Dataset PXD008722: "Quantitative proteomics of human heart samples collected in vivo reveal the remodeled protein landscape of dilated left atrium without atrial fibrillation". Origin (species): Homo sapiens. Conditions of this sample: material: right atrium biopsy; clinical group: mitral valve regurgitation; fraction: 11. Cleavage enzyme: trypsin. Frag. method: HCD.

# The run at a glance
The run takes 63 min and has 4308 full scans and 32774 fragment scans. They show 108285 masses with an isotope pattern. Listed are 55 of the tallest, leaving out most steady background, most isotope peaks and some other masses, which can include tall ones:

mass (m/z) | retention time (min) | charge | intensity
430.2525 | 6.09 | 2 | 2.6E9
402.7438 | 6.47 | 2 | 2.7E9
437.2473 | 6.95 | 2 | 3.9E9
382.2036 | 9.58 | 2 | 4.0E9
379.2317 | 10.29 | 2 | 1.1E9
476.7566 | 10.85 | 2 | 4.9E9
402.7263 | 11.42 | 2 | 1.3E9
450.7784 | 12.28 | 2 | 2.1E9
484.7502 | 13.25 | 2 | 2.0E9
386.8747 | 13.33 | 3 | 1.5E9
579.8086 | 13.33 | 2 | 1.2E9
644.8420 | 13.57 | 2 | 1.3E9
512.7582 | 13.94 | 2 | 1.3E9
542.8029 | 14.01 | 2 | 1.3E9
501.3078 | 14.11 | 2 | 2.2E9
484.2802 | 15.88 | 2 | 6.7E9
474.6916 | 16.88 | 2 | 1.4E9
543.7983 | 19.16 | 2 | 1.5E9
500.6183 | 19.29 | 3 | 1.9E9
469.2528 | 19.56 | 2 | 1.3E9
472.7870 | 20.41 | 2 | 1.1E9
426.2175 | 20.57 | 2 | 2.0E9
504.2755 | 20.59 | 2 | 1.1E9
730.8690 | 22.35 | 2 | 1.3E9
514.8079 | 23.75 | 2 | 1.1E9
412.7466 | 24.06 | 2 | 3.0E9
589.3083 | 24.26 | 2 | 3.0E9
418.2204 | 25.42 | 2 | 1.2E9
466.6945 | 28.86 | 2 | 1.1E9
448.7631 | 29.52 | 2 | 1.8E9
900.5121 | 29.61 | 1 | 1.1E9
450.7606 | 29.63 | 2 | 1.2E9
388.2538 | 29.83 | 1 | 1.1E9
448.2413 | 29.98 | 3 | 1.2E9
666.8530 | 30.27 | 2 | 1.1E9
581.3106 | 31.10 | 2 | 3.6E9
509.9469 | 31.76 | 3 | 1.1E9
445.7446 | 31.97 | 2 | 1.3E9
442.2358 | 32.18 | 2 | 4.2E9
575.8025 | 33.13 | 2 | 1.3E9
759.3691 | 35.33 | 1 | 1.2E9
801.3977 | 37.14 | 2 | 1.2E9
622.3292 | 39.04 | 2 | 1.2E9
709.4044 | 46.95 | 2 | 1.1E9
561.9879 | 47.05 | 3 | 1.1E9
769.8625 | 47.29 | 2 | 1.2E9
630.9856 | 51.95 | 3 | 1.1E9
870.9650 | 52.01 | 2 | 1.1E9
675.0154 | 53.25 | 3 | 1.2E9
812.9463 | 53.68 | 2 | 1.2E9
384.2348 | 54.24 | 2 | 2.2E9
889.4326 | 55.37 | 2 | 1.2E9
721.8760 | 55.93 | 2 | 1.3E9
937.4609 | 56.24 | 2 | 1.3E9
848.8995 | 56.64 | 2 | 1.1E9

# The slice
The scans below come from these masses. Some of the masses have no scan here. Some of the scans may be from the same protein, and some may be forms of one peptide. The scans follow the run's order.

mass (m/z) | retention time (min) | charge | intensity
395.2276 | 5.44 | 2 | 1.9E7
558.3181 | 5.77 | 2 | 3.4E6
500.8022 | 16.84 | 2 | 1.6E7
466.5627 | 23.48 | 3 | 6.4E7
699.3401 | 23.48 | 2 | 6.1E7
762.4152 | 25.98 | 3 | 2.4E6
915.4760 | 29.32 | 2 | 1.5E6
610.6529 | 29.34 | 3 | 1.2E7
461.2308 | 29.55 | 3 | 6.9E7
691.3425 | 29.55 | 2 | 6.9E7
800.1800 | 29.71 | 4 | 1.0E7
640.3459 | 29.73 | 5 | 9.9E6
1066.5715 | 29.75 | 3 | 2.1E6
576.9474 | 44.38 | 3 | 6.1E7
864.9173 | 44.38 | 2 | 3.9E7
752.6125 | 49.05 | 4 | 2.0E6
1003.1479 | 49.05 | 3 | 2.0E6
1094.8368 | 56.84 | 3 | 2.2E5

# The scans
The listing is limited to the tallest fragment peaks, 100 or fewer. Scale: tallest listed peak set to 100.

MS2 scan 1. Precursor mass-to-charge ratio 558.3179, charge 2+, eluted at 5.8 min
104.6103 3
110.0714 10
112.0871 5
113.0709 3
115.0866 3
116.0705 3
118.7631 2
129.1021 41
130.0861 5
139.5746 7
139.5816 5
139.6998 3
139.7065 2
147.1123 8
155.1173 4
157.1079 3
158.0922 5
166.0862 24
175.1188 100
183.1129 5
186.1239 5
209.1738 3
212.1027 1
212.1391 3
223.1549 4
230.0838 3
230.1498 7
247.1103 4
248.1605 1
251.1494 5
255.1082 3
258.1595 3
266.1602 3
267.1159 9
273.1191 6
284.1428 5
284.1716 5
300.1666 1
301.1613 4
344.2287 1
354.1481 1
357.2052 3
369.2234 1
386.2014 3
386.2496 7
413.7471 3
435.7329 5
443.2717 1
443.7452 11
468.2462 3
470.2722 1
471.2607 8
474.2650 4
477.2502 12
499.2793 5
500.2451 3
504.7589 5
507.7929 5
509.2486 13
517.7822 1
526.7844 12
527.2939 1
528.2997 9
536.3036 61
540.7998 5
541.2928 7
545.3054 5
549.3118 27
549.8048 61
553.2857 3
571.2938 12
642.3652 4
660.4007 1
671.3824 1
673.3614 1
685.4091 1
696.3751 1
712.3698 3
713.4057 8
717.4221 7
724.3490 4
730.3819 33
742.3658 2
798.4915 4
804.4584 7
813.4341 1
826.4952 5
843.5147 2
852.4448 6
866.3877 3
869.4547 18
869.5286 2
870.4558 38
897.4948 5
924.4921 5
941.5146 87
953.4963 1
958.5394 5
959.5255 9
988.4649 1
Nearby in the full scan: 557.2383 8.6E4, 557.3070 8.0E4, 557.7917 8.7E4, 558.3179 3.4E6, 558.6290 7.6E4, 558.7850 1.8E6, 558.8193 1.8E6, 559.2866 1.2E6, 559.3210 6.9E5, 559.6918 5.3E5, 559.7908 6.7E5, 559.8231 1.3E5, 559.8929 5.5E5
ID: TKRGQAALDR
Estimated confidence: high, 99%
Other candidates: -
From: Large ribosomal subunit protein uL13 (RPL13A, P40429)
Peak identities: 175.12 (y1) | 941.51 (b9) | 549.80 (parent-NH3++) | 730.38 (y7) | 549.31 (parent-H2O++) | 869.45 (y8-NH3) | 443.75 (y8++) | 713.41 (b7) | 471.26 (b9++) | 386.25 (b3) | 230.15 (b2) | 273.12 (y2-NH3) | 507.79 (y9++) | 826.50 (b8) | 924.49 (b9-NH3) | 545.31 (y5) | 112.09 (immonium R-NH3) | 158.09 (y1-NH3) | 499.28 (y9-NH3++) | 642.37 (b6) | 474.27 (y4) | 798.49 (a8) | 357.21 (b7++) | 212.14 (b2-H2O) | 712.37 (y7-H2O) | 413.75 (b8++) | 157.11 (y1-H2O) | 386.20 (y3-NH3) | 673.36 (y6) | 685.41 (a7) | 696.38 (b7-NH3) | 443.27 (b4) | 527.29 (y5-H2O) | 369.22 (b3-NH3)

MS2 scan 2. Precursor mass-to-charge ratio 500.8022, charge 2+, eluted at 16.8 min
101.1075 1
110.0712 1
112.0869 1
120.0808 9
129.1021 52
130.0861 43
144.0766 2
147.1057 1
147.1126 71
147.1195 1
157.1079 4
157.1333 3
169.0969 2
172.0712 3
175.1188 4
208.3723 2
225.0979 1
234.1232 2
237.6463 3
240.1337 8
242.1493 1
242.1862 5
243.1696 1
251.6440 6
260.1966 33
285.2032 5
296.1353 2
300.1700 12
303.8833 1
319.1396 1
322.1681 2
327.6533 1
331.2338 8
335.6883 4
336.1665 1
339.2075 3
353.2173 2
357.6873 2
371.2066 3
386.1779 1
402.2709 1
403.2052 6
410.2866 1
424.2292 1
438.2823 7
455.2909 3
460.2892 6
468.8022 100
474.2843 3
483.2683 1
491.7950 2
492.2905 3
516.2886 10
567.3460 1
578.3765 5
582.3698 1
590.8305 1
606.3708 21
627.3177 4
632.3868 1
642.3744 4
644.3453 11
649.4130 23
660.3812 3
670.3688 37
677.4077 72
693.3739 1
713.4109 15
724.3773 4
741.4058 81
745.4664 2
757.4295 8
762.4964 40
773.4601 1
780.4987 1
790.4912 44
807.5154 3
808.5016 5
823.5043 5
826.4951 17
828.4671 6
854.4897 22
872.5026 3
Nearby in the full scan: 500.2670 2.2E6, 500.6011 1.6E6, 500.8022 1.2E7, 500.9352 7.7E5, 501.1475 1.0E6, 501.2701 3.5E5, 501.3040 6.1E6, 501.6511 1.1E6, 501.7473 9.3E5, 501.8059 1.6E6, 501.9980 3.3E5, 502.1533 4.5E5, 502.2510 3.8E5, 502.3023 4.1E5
ID: RM[+15.9949]VVPAALK
Estimated confidence: high, 99%
Other candidates: -
From: Large ribosomal subunit protein uL13 (RPL13A, P40429) (or a close relative)
Peak identities: 468.80 (parent-CH4SO++) | 741.41 (b7) | 677.41 (b7-CH4SO) | 147.11 (y1) | 129.10 (y1-H2O) | 790.49 (b8-CH4SO) | 130.09 (y1-NH3) | 670.37 (b6) | 260.20 (y2) | 854.49 (b8) | 606.37 (b6-CH4SO) | 826.50 (a8) | 713.41 (a7) | 300.17 (b5++) | 331.23 (y3) | 240.13 (internal-PAA) | 438.28 (b4-CH4SO) | 251.64 (b4++) | 242.19 (y2-H2O) | 642.37 (a6) | 335.69 (b6++) | 724.38 (b7-NH3) | 371.21 (b7++) | 492.29 (parent-NH3++) | 353.22 (internal-PAAL) | 491.80 (parent-H2O++) | 112.09 (immonium R-NH3) | 243.17 (y2-NH3) | 780.50 (y8-CH4SO) | 101.11 (immonium K) | 402.27 (y4)

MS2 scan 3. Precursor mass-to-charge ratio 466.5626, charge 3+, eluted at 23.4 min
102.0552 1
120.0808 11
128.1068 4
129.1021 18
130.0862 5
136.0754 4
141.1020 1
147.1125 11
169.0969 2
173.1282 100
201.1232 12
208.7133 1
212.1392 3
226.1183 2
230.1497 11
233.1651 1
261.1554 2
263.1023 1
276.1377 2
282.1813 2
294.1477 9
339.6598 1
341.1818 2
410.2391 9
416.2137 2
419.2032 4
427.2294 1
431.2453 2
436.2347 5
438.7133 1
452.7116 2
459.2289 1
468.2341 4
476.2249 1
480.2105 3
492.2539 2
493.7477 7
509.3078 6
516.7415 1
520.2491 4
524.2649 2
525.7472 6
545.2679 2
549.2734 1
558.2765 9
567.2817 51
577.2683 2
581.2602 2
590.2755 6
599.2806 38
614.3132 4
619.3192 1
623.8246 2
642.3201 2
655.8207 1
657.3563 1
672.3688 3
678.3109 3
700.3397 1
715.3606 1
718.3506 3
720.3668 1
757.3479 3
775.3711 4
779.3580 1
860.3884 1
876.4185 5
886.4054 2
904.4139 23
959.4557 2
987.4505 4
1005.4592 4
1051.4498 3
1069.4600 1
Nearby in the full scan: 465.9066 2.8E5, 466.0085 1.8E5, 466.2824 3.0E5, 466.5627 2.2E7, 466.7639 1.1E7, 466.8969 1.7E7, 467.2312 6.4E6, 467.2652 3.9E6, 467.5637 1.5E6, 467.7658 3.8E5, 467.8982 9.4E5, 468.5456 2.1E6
ID: SLFDRTPTGEM[+15.9949]K
Estimated confidence: high, 99%
Other candidates: -
From: Myosin light chain 4 (MYL4, P12829)
Peak identities: 173.13 (a2) | 567.28 (y10-CH4SO++) | 599.28 (y10++) | 129.10 (y1-H2O) | 201.12 (b2) | 120.08 (immonium F) | 230.15 (y2-CH4SO) | 147.11 (y1) | 294.15 (y2) | 493.75 (y9-CH4SO++) | 590.28 (y10-H2O++) | 525.75 (y9++) | 130.09 (y1-NH3) | 436.23 (y8-CH4SO++) | 468.23 (y8++) | 419.20 (internal-FDR) | 520.25 (internal-FDRT) | 614.31 (y6-CH4SO) | 678.31 (y6) | 480.21 (y4) | 581.26 (y5) | 416.21 (y4-CH4SO) | 623.82 (y11-CH4SO++) | 276.14 (y2-H2O) | 516.74 (y9-H2O++) | 715.36 (y7-CH4SO) | 655.82 (y11++) | 779.36 (y7) | 459.23 (y8-H2O++) | 263.10 (internal-FD) | 720.37 (b6) | 102.06 (immonium E) | 619.32 (b5) | 339.66 (y6++)

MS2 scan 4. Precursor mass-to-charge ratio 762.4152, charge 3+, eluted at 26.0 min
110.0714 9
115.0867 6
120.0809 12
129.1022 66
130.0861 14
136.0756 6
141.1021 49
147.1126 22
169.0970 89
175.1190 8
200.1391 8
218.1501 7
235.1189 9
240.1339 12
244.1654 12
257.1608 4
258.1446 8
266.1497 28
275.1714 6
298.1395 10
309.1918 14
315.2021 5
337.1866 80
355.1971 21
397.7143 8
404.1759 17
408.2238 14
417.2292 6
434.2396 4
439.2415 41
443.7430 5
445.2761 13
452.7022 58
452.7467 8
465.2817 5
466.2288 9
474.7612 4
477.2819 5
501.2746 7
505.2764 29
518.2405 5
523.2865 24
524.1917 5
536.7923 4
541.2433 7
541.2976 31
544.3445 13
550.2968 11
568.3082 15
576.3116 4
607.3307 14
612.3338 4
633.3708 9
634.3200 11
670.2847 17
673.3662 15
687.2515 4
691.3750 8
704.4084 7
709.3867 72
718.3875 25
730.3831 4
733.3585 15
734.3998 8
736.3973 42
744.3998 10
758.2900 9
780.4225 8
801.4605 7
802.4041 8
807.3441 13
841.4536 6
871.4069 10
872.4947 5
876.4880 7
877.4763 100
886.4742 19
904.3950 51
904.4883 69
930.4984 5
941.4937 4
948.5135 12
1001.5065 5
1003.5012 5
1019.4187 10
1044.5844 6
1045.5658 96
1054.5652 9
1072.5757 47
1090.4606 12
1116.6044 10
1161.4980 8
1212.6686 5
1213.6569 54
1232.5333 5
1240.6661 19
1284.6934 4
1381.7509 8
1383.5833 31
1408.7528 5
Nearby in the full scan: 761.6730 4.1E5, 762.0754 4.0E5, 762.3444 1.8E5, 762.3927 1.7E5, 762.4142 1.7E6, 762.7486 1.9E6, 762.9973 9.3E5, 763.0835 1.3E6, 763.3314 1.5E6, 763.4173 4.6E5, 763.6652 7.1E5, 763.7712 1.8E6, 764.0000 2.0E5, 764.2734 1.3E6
ID: EAAKPAPAPAPAPAPAPAPAPEAPK
Estimated confidence: high, 99%
Other candidates: -
From: Myosin light chain 4 (MYL4, P12829)
Peak identities: 877.48 (y9) | 1045.57 (y11) | 169.10 (internal-PA) | 337.19 (internal-PAPA) | 709.39 (y7) | 904.49 (b10) | 129.10 (y1-H2O) | 1213.66 (y13) | 141.10 (internal-PA-CO) | 1072.58 (b12) | 736.40 (b8) | 439.24 (y9++) | 541.30 (y5) | 505.28 (internal-PAPAPA) | 266.15 (internal-PAP) | 718.39 (b8-H2O) | 523.29 (y11++) | 147.11 (y1) | 355.20 (y7++) | 1240.67 (b14) | 886.47 (b10-H2O) | 568.31 (b6) | 607.33 (y13++) | 130.09 (y1-NH3) | 408.22 (b9-H2O++) | 244.17 (y2) | 240.13 (b5-H2O++) | 948.51 (y10) | 550.30 (b6-H2O) | 744.40 (b17-H2O++) | 1116.60 (y12) | 298.14 (internal-APE) | 466.23 (internal-PAPEA) | 1054.57 (b12-H2O) | 452.75 (b10++) | 691.38 (y15++) | 780.42 (y8) | 1381.75 (y15) | 200.14 (internal-AK) | 876.49 (a10) | 501.27 (b11++) | 417.23 (b9++) | 1044.58 (a12) | 1212.67 (a14) | 443.74 (b10-H2O++) | 1408.75 (b16) | 315.20 (y3) | 930.50 (y10-H2O) | 576.31 (b13-H2O++) | 434.24 (internal-PAPAP) | 1284.69 (y14) | 536.79 (b12++) | 474.76 (y10++) | 612.33 (y6)

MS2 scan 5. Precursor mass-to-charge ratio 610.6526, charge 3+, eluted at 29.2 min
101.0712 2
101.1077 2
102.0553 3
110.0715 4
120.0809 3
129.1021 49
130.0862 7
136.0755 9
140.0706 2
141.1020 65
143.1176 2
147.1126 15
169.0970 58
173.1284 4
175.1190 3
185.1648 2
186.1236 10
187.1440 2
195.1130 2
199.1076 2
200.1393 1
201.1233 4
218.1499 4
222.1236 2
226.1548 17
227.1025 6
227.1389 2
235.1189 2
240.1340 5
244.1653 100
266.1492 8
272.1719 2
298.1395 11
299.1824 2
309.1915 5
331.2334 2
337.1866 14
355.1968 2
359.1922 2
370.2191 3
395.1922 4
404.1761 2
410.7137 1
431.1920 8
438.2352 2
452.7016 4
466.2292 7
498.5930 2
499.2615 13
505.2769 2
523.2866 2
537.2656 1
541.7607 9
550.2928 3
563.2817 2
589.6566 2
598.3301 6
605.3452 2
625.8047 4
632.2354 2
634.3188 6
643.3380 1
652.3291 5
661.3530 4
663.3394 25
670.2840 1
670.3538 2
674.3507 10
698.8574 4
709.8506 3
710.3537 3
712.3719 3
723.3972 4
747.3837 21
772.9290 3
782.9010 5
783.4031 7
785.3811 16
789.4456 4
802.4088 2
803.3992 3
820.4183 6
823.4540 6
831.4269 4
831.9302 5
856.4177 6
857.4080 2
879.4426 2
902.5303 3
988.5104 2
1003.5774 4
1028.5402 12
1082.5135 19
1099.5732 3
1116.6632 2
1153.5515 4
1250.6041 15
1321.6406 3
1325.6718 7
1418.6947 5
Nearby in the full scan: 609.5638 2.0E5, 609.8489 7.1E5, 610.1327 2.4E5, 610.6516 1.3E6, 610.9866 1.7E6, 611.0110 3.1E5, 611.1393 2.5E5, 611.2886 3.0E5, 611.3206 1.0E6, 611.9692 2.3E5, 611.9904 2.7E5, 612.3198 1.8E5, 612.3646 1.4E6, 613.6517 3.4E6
ID: PAPAPAPEAPKEPAFDPK
Estimated confidence: high, 99%
Other candidates: -
From: Myosin light chain 4 (MYL4, P12829)
Peak identities: 244.17 (y2) | 141.10 (a2) | 169.10 (b2) | 129.10 (y1-H2O) | 663.34 (y12++) | 747.38 (y14++) | 226.15 (y2-H2O) | 785.38 (y7-H2O) | 147.11 (y1) | 337.19 (b4) | 1028.54 (y9) | 298.14 (internal-APE) | 674.35 (y6) | 266.15 (b3) | 431.19 (internal-PAFD) | 466.23 (internal-PAPEA) | 1325.67 (y12) | 130.09 (y1-NH3) | 783.40 (y15++ isotope) | 227.10 (internal-PE) | 831.93 (y16++ isotope) | 782.90 (y15++) | 240.13 (internal-APA) | 652.33 (internal-PEAPKE) | 309.19 (a4) | 831.43 (y16++) | 395.19 (internal-PAPE) | 698.86 (y13++) | 803.40 (y7) | 1099.57 (y10) | 550.29 (y10++) | 120.08 (immonium F) | 102.06 (immonium E) | 101.11 (immonium K) | 523.29 (internal-PEAPK) | 802.41 (b9) | 359.19 (y3) | 505.28 (b6) | 563.28 (internal-PAPAPE) | 199.11 (internal-PE-CO) | 355.20 (internal-PKE) | 227.14 (y2-NH3) | 670.35 (internal-PKEPAF)

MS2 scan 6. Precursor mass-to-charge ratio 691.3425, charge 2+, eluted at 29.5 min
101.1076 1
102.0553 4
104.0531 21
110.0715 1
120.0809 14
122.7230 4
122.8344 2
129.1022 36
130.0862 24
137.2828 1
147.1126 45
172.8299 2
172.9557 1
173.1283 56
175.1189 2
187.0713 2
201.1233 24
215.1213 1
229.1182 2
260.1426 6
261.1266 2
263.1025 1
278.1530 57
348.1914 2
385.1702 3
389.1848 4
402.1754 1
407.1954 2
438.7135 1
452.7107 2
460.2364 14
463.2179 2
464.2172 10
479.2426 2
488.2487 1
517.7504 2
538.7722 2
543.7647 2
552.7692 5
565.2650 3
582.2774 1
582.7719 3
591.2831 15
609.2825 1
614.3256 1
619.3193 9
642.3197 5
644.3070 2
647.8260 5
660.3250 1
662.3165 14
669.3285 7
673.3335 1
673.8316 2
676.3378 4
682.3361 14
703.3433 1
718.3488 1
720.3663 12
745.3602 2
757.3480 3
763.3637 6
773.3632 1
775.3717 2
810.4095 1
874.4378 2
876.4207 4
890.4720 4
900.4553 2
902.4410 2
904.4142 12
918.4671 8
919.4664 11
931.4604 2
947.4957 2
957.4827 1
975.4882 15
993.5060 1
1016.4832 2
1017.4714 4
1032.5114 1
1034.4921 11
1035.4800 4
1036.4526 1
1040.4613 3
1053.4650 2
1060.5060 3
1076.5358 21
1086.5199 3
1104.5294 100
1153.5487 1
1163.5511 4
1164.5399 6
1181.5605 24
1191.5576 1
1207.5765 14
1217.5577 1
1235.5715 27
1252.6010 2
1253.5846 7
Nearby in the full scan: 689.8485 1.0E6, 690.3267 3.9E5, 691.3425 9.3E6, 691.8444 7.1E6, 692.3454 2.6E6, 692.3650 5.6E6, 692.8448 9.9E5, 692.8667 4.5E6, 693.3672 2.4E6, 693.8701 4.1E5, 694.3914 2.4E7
Relative to scan 3, this peptide measures about 16.00 Da lighter. The peaks in common include scan 3's b2, b5, b6 and y1. Shifted by that mass: scan 3's y2 to 278.15, y4 to 464.22, y5 to 565.27, y6 to 662.32, y7 to 763.36.
ID: SLFDRTPTGEMK
Estimated confidence: high, 99%
Other candidates: -
From: Myosin light chain 4 (MYL4, P12829)
Peak identities: 1104.53 (b10) | 278.15 (y2) | 173.13 (a2) | 147.11 (y1) | 129.10 (y1-H2O) | 1235.57 (b11) | 1181.56 (y10) | 201.12 (b2) | 130.09 (y1-NH3) | 1076.54 (a10) | 104.05 (immonium M) | 591.28 (y10++) | 975.49 (b9) | 1207.58 (a11) | 682.34 (parent-H2O++) | 460.24 (y8++) | 662.32 (y6) | 120.08 (immonium F) | 720.37 (b6) | 919.47 (y8) | 1034.49 (y9) | 464.22 (y4) | 619.32 (b5) | 918.47 (b8) | 260.14 (y2-H2O) | 763.36 (y7) | 1164.54 (y10-NH3) | 647.83 (y11++) | 552.77 (b10++) | 389.18 (y3-H2O) | 1017.47 (y9-NH3) | 1163.55 (y10-H2O) | 102.06 (immonium E) | 890.47 (a8) | 385.17 (internal-PTGE) | 1086.52 (b10-H2O) | 582.77 (y10-NH3++) | 565.27 (y5) | 407.20 (y3) | 187.07 (internal-GE) | 543.76 (b10-H2O++) | 900.46 (b8-H2O) | 644.31 (y6-H2O) | 463.22 (b4) | 348.19 (b3) | 947.50 (a9) | 745.36 (y7-H2O) | 1016.48 (y9-H2O) | 517.75 (y9++) | 902.44 (y8-NH3) | 479.24 (b9-H2O++) | 261.13 (y2-NH3) | 488.25 (b9++) | 101.11 (immonium K) | 263.10 (internal-FD) | 703.34 (b6-NH3) | 1217.56 (b11-H2O) | 582.28 (y10-H2O++) | 609.28 (b11-H2O++) | 957.48 (b9-H2O)

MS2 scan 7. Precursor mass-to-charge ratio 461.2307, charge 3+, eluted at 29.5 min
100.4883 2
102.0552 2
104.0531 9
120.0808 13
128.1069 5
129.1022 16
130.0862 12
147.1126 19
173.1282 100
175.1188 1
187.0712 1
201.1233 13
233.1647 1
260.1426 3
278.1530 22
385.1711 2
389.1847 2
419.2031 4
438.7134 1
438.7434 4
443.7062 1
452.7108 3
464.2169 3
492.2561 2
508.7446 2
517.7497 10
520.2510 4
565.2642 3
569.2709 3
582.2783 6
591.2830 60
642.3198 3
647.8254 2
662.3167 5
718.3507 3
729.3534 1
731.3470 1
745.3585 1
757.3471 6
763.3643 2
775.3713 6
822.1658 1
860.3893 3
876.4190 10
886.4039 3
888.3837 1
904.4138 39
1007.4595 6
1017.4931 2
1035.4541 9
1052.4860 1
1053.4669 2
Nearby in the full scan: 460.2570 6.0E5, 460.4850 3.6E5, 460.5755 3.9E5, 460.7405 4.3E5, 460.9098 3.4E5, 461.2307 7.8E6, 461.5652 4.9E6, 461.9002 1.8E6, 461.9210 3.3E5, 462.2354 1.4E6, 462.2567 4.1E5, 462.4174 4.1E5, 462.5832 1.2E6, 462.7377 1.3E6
The same neutral mass as scan 6, in a different charge state and at about the same time. Recurring here: that scan's y2, y4, y5, y6, y7, y9++, y10++ and y11++.
ID: SLFDRTPTGEMK
Estimated confidence: high, 99%
Other candidates: -
From: Myosin light chain 4 (MYL4, P12829)
Peak identities: 173.13 (a2) | 591.28 (y10++) | 278.15 (y2) | 147.11 (y1) | 129.10 (y1-H2O) | 120.08 (immonium F) | 201.12 (b2) | 130.09 (y1-NH3) | 517.75 (y9++) | 104.05 (immonium M) | 582.28 (y10-H2O++) | 662.32 (y6) | 520.25 (internal-FDRT) | 419.20 (internal-FDR) | 464.22 (y4) | 565.26 (y5) | 260.14 (y2-H2O) | 647.83 (y11++) | 102.06 (immonium E) | 763.36 (y7) | 389.18 (y3-H2O) | 385.17 (internal-PTGE) | 508.74 (y9-H2O++) | 187.07 (internal-GE) | 745.36 (y7-H2O)

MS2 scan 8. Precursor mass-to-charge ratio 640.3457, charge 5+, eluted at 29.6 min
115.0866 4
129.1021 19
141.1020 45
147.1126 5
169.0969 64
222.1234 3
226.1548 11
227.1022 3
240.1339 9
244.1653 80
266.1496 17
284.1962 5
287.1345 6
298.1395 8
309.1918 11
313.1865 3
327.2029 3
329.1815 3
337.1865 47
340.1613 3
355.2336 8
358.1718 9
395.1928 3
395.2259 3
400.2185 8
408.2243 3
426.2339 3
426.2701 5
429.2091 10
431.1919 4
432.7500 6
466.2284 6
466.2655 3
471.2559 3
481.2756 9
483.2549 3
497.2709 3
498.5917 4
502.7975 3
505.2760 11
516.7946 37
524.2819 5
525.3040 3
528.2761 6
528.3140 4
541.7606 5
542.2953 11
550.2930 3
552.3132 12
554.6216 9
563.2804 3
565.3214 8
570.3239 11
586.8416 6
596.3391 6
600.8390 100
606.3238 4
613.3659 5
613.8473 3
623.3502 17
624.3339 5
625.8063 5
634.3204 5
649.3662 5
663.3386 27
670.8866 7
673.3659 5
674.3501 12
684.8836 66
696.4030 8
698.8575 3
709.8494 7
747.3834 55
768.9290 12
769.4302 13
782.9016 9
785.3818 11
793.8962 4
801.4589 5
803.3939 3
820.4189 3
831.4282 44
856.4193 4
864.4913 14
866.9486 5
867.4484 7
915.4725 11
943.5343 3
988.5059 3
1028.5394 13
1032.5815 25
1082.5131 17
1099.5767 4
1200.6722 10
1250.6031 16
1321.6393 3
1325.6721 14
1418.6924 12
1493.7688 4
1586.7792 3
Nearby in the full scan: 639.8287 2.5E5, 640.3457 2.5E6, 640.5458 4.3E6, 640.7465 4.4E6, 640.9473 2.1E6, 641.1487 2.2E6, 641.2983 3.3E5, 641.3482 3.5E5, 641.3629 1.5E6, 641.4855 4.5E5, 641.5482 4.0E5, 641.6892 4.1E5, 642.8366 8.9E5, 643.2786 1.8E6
Against scan 5, the neutral mass is about 1367.76 Da heavier. Recurring here: that scan's y10, y10++, y12, y12++, y13++, y14++, y15++ and y16++.
ID: KEAAKPAPAPAPAPAPAPAPAPEAPKEPAFDPK
Estimated confidence: high, 99%
Other candidates: -
From: Myosin light chain 4 (MYL4, P12829)
Peak identities: 600.84 (b13++) | 244.17 (y2) | 684.88 (b15++) | 169.10 (internal-PA) | 747.38 (y14++) | 337.19 (internal-PAPA) | 141.10 (internal-PA-CO) | 831.43 (y16++) | 516.79 (b11++) | 663.34 (y12++) | 1032.58 (b11) | 129.10 (y1-H2O) | 266.15 (internal-PAP) | 864.49 (b9) | 1325.67 (y12) | 1028.54 (y9) | 769.43 (b17++ isotope) | 768.93 (b17++) | 674.35 (y6) | 915.47 (y18++) | 785.38 (y7-H2O) | 505.28 (internal-PAPAPA) | 226.15 (y2-H2O) | 1200.67 (b13) | 481.28 (b10++) | 782.90 (y15++) | 240.13 (b2-H2O) | 554.62 (y16+++) | 565.32 (b12++) | 298.14 (internal-APE) | 696.40 (b7) | 400.22 (b4) | 867.45 (y17++ isotope) | 432.75 (b9++) | 466.23 (internal-PAPEA) | 147.11 (y1) | 866.95 (y17++) | 649.37 (b14++) | 431.19 (internal-PAFD) | 528.31 (b5) | 1493.77 (y14) | 1099.58 (y10) | 498.59 (y14+++) | 550.29 (y10++) | 227.10 (internal-PE) | 313.19 (b6++) | 698.86 (y13++) | 803.39 (y7) | 395.19 (internal-PAPE) | 426.23 (internal-EAPK) | 563.28 (internal-PAPAPE) | 329.18 (b3) | 943.53 (b10-H2O)

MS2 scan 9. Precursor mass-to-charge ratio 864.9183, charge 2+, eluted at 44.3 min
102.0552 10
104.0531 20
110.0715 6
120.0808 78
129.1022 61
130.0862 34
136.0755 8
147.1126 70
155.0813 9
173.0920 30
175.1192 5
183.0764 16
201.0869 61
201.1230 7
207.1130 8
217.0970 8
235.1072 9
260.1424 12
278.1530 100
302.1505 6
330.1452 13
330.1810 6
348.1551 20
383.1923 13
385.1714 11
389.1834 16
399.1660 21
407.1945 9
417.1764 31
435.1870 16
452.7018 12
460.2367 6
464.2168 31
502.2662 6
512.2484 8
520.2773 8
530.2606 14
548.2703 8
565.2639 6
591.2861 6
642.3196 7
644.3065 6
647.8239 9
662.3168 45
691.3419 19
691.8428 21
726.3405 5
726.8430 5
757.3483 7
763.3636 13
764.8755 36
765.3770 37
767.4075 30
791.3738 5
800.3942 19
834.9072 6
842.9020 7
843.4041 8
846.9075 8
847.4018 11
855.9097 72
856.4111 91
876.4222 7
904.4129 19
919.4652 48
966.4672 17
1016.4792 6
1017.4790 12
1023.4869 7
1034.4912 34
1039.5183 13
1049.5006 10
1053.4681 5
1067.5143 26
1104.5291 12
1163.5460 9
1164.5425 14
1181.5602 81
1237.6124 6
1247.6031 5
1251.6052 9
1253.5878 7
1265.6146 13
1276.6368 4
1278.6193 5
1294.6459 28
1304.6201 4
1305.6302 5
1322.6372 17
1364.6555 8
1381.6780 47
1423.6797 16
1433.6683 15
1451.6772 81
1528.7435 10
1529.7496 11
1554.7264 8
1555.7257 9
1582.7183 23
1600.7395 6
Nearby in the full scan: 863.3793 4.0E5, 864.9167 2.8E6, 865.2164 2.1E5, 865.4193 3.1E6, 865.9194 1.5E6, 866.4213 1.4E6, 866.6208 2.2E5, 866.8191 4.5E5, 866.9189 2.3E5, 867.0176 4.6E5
Against scan 6, this peptide measures about 347.15 Da heavier. The peaks in common include that scan's y6, y7, y8, y8++, y9, y10, y10++ and y11++. Shifted by that mass: scan 6's b2 to 548.27 (b5 here), b5 to 966.47 (b8 here), b6 to 1067.51 (b9 here), b8 to 1265.61 (b11 here), b9 to 1322.64 (b12 here).
ID: EAFSLFDRTPTGEMK
Estimated confidence: high, 99%
Other candidates: -
From: Myosin light chain 4 (MYL4, P12829)
Peak identities: 278.15 (y2) | 856.41 (parent-H2O++ isotope) | 1181.56 (y10) | 1451.68 (b13) | 120.08 (immonium F) | 855.91 (parent-H2O++) | 147.11 (y1) | 129.10 (y1-H2O) | 201.09 (b2) | 919.47 (y8) | 1381.68 (y12) | 662.32 (y6) | 765.38 (y13++ isotope) | 764.88 (y13++) | 130.09 (y1-NH3) | 1034.49 (y9) | 417.18 (b4-H2O) | 464.22 (y4) | 173.09 (a2) | 1294.65 (y11) | 1067.51 (b9) | 1582.72 (b14) | 691.84 (y12++ isotope) | 348.16 (b3) | 104.05 (immonium M) | 691.34 (y12++) | 800.39 (y14++) | 1322.64 (b12) | 966.47 (b8) | 1423.68 (a13) | 435.19 (b4) | 183.08 (b2-H2O) | 389.18 (y3-H2O) | 1433.67 (b13-H2O) | 1164.54 (y10-NH3) | 530.26 (b5-H2O) | 763.36 (y7) | 1039.52 (a9) | 1265.61 (b11) | 330.15 (b3-H2O) | 260.14 (y2-H2O) | 385.17 (internal-PTGE) | 1529.75 (y13 isotope) | 1528.74 (y13) | 102.06 (a1) | 1049.50 (b9-H2O) | 647.82 (y11++) | 407.19 (y3) | 1163.55 (y10-H2O) | 235.11 (internal-FS) | 1555.73 (a14 isotope) | 1554.73 (a14) | 1364.66 (y12-NH3) | 217.10 (internal-FS-H2O) | 207.11 (internal-FS-CO) | 548.27 (b5) | 520.28 (a5) | 201.12 (internal-SL) | 591.29 (y10++) | 460.24 (y8++) | 1016.48 (y9-H2O) | 644.31 (y6-H2O) | 565.26 (y5) | 1237.61 (a11) | 726.84 (b13++ isotope) | 1247.60 (b11-H2O) | 726.34 (b13++) | 1305.63 (b12-H2O isotope) | 1276.64 (y11-H2O) | 1304.62 (b12-H2O)

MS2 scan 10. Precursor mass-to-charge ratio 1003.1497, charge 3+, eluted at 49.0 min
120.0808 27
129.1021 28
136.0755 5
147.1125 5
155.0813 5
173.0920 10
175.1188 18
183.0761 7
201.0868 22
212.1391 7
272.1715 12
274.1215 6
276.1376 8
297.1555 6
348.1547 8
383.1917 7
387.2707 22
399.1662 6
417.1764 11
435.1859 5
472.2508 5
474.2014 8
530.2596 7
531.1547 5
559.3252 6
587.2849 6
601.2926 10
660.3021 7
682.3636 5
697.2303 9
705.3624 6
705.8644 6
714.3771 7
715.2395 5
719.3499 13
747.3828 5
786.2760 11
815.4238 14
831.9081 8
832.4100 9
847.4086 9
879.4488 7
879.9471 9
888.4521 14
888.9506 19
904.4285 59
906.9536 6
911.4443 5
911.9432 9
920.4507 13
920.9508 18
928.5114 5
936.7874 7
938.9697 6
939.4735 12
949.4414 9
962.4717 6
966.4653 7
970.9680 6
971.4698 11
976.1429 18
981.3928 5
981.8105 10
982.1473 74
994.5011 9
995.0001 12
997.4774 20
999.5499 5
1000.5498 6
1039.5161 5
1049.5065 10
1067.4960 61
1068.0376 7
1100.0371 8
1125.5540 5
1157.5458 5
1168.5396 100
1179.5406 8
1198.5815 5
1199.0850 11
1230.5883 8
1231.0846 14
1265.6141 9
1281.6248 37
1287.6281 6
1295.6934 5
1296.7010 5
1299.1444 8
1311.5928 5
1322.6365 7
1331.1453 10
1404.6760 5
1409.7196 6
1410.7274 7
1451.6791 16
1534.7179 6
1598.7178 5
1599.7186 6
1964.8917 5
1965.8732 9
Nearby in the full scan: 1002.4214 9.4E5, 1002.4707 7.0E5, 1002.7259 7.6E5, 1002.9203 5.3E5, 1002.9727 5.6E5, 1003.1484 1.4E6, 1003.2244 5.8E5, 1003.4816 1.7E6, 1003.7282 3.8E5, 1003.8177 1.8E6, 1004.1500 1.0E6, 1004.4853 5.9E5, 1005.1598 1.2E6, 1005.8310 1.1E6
Against scan 9, this peptide measures about 1278.61 Da heavier. Shared peaks include scan 9's b2, b3, b4, b8, b11, b12 and b13. Moved by the same mass, divided by the ion's charge: scan 9's y10++ to 1230.59 (y21++ here).
ID: EAFSLFDRTPTGEM[+15.9949]KITYGQC[+57.0215]GDVLR
Estimated confidence: high, 99%
Other candidates: -
From: Myosin light chain 4 (MYL4, P12829)
Peak identities: 1168.54 (y10) | 904.43 (y8) | 1281.62 (y11) | 120.08 (immonium F) | 387.27 (y3) | 201.09 (b2) | 997.48 (parent-NH3+++) | 175.12 (y1) | 920.95 (b16++ isotope) | 1451.68 (b13) | 1231.08 (y21++ isotope) | 920.45 (b16++) | 719.35 (y6) | 971.47 (b17++ isotope) | 417.18 (b4-H2O) | 1199.09 (y21-CH4SO++ isotope) | 981.81 (parent-CH4SO+++) | 173.09 (a2) | 1049.51 (b9-H2O) | 949.44 (b8-NH3) | 911.94 (b16-NH3++) | 847.41 (y7) | 1265.61 (b11) | 276.14 (internal-M[+15.9949]K) | 348.15 (b3) | 1230.59 (y21++) | 660.30 (internal-PTGEM[+15.9949]K) | 530.26 (b5-H2O) | 183.08 (b2-H2O) | 966.47 (b8) | 1410.73 (y12 isotope) | 1322.64 (b12) | 1534.72 (b14-CH4SO) | 1409.72 (y12) | 1599.72 (b14 isotope) | 705.86 (y12++ isotope) | 970.97 (b17++) | 705.36 (y12++) | 559.33 (y5) | 1198.58 (y21-CH4SO++) | 435.19 (b4) | 911.44 (b16-H2O++) | 1598.72 (b14) | 136.08 (immonium Y)

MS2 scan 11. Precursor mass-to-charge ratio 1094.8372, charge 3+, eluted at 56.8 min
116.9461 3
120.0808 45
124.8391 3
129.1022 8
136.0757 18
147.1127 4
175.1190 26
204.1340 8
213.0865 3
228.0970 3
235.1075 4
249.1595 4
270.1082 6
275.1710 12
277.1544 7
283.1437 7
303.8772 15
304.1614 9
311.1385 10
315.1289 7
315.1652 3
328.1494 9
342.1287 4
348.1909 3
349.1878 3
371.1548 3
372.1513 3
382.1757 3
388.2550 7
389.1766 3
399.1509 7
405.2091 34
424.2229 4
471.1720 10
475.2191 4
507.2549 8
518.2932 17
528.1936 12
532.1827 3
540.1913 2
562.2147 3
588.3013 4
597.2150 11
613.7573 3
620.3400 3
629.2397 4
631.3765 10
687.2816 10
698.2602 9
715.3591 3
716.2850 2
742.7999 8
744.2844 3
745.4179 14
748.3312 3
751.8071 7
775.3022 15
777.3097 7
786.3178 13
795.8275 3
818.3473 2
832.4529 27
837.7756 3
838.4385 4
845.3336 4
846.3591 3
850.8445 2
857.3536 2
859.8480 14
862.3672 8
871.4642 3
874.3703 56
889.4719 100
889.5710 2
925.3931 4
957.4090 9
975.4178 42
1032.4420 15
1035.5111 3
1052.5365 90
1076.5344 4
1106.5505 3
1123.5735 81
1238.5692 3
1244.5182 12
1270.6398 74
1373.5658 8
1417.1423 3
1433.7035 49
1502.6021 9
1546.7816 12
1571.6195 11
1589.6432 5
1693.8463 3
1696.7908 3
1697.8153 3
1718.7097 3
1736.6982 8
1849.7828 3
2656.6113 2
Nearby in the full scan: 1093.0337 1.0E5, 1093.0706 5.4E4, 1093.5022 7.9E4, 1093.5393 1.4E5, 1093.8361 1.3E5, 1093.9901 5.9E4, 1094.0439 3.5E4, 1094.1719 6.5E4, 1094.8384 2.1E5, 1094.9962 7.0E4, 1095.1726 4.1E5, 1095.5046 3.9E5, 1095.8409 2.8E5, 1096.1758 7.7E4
ID: [+42.0106]-ANSGC[+57.0215]KDVTGPDEESFLYFAYGSNLLTER
Estimated confidence: high, 99%
Other candidates: -
From: Gamma-glutamylcyclotransferase (GGCT, O75223)
Peak identities: 889.47 (y8) | 1052.54 (y9) | 1123.57 (y10) | 1270.64 (y11) | 874.37 (b8) | 1433.70 (y12) | 120.08 (immonium F) | 975.42 (b9) | 405.21 (y3) | 832.45 (y7) | 175.12 (y1) | 136.08 (immonium Y) | 518.29 (y4) | 1032.44 (b10) | 775.30 (b7) | 745.42 (y6) | 859.85 (b16-H2O++) | 786.32 (b15-H2O++) | 1546.78 (y13) | 1244.52 (b12) | 1571.62 (b15-H2O) | 311.14 (internal-YF) | 687.28 (b13++) | 471.17 (internal-PDEE) | 631.38 (y5) | 957.41 (b9-H2O) | 304.16 (y2) | 1502.60 (b14) | 742.80 (b14-H2O++) | 1373.57 (b13) | 1736.70 (b16) | 399.15 (internal-GPDE) | 277.15 (internal-LY) | 315.13 (b3) | 751.81 (b14++) | 283.14 (internal-YF-CO) | 270.11 (internal-GPD) | 1589.64 (b15) | 342.13 (internal-PDE) | 925.39 (b17++) | 424.22 (internal-FLY) | 235.11 (internal-SF) | 249.16 (internal-LY-CO) | 871.46 (y8-H2O) | 228.10 (b2) | 382.18 (internal-YFA) | 213.09 (internal-PD) | 1106.55 (y10-NH3) | 1035.51 (y9-NH3) | 315.17 (internal-SNL) | 1849.78 (b17) | 372.15 (b4) | 348.19 (internal-SFL) | 1718.71 (b16-H2O) | 532.18 (b5) | 371.15 (internal-TGPD) | 1693.85 (y14) | 613.76 (b12-H2O++) | 857.35 (b8-NH3)

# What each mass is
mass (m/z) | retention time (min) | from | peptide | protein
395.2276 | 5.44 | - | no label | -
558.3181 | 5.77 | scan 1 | TKRGQAALDR | RPL13A
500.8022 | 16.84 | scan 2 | RM[+15.9949]VVPAALK | RPL13A (or a close relative)
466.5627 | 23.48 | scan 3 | SLFDRTPTGEM[+15.9949]K | MYL4
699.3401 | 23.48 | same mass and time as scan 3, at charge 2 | SLFDRTPTGEM[+15.9949]K | MYL4
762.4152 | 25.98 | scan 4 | EAAKPAPAPAPAPAPAPAPAPEAPK | MYL4
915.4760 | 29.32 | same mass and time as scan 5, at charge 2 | PAPAPAPEAPKEPAFDPK | MYL4
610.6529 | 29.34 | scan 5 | PAPAPAPEAPKEPAFDPK | MYL4
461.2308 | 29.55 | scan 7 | SLFDRTPTGEMK | MYL4
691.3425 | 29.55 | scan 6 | SLFDRTPTGEMK | MYL4
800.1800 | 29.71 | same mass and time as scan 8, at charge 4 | KEAAKPAPAPAPAPAPAPAPAPEAPKEPAFDPK | MYL4
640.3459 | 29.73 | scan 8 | KEAAKPAPAPAPAPAPAPAPAPEAPKEPAFDPK | MYL4
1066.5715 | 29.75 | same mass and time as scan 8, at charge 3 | KEAAKPAPAPAPAPAPAPAPAPEAPKEPAFDPK | MYL4
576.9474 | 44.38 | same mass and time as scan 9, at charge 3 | EAFSLFDRTPTGEMK | MYL4
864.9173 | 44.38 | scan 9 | EAFSLFDRTPTGEMK | MYL4
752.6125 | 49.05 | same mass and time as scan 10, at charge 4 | EAFSLFDRTPTGEM[+15.9949]KITYGQC[+57.0215]GDVLR | MYL4
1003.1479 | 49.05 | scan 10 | EAFSLFDRTPTGEM[+15.9949]KITYGQC[+57.0215]GDVLR | MYL4
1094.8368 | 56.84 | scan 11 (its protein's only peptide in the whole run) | [+42.0106]-ANSGC[+57.0215]KDVTGPDEESFLYFAYGSNLLTER | GGCT (rests on one peptide)

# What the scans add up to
- Scans 1 and 2: 2 peptides of Large ribosomal subunit protein uL13 (RPL13A, P40429). These scans cover residues 92-101 and 117-125 of its 203 residues. 1 of the peptides could also come from a close relative.
- Scans 3, 4, 5, 6, 7, 8, 9 and 10: 6 peptides of Myosin light chain 4 (MYL4, P12829). These scans cover residues 10-42 and 58-83 of its 197 residues.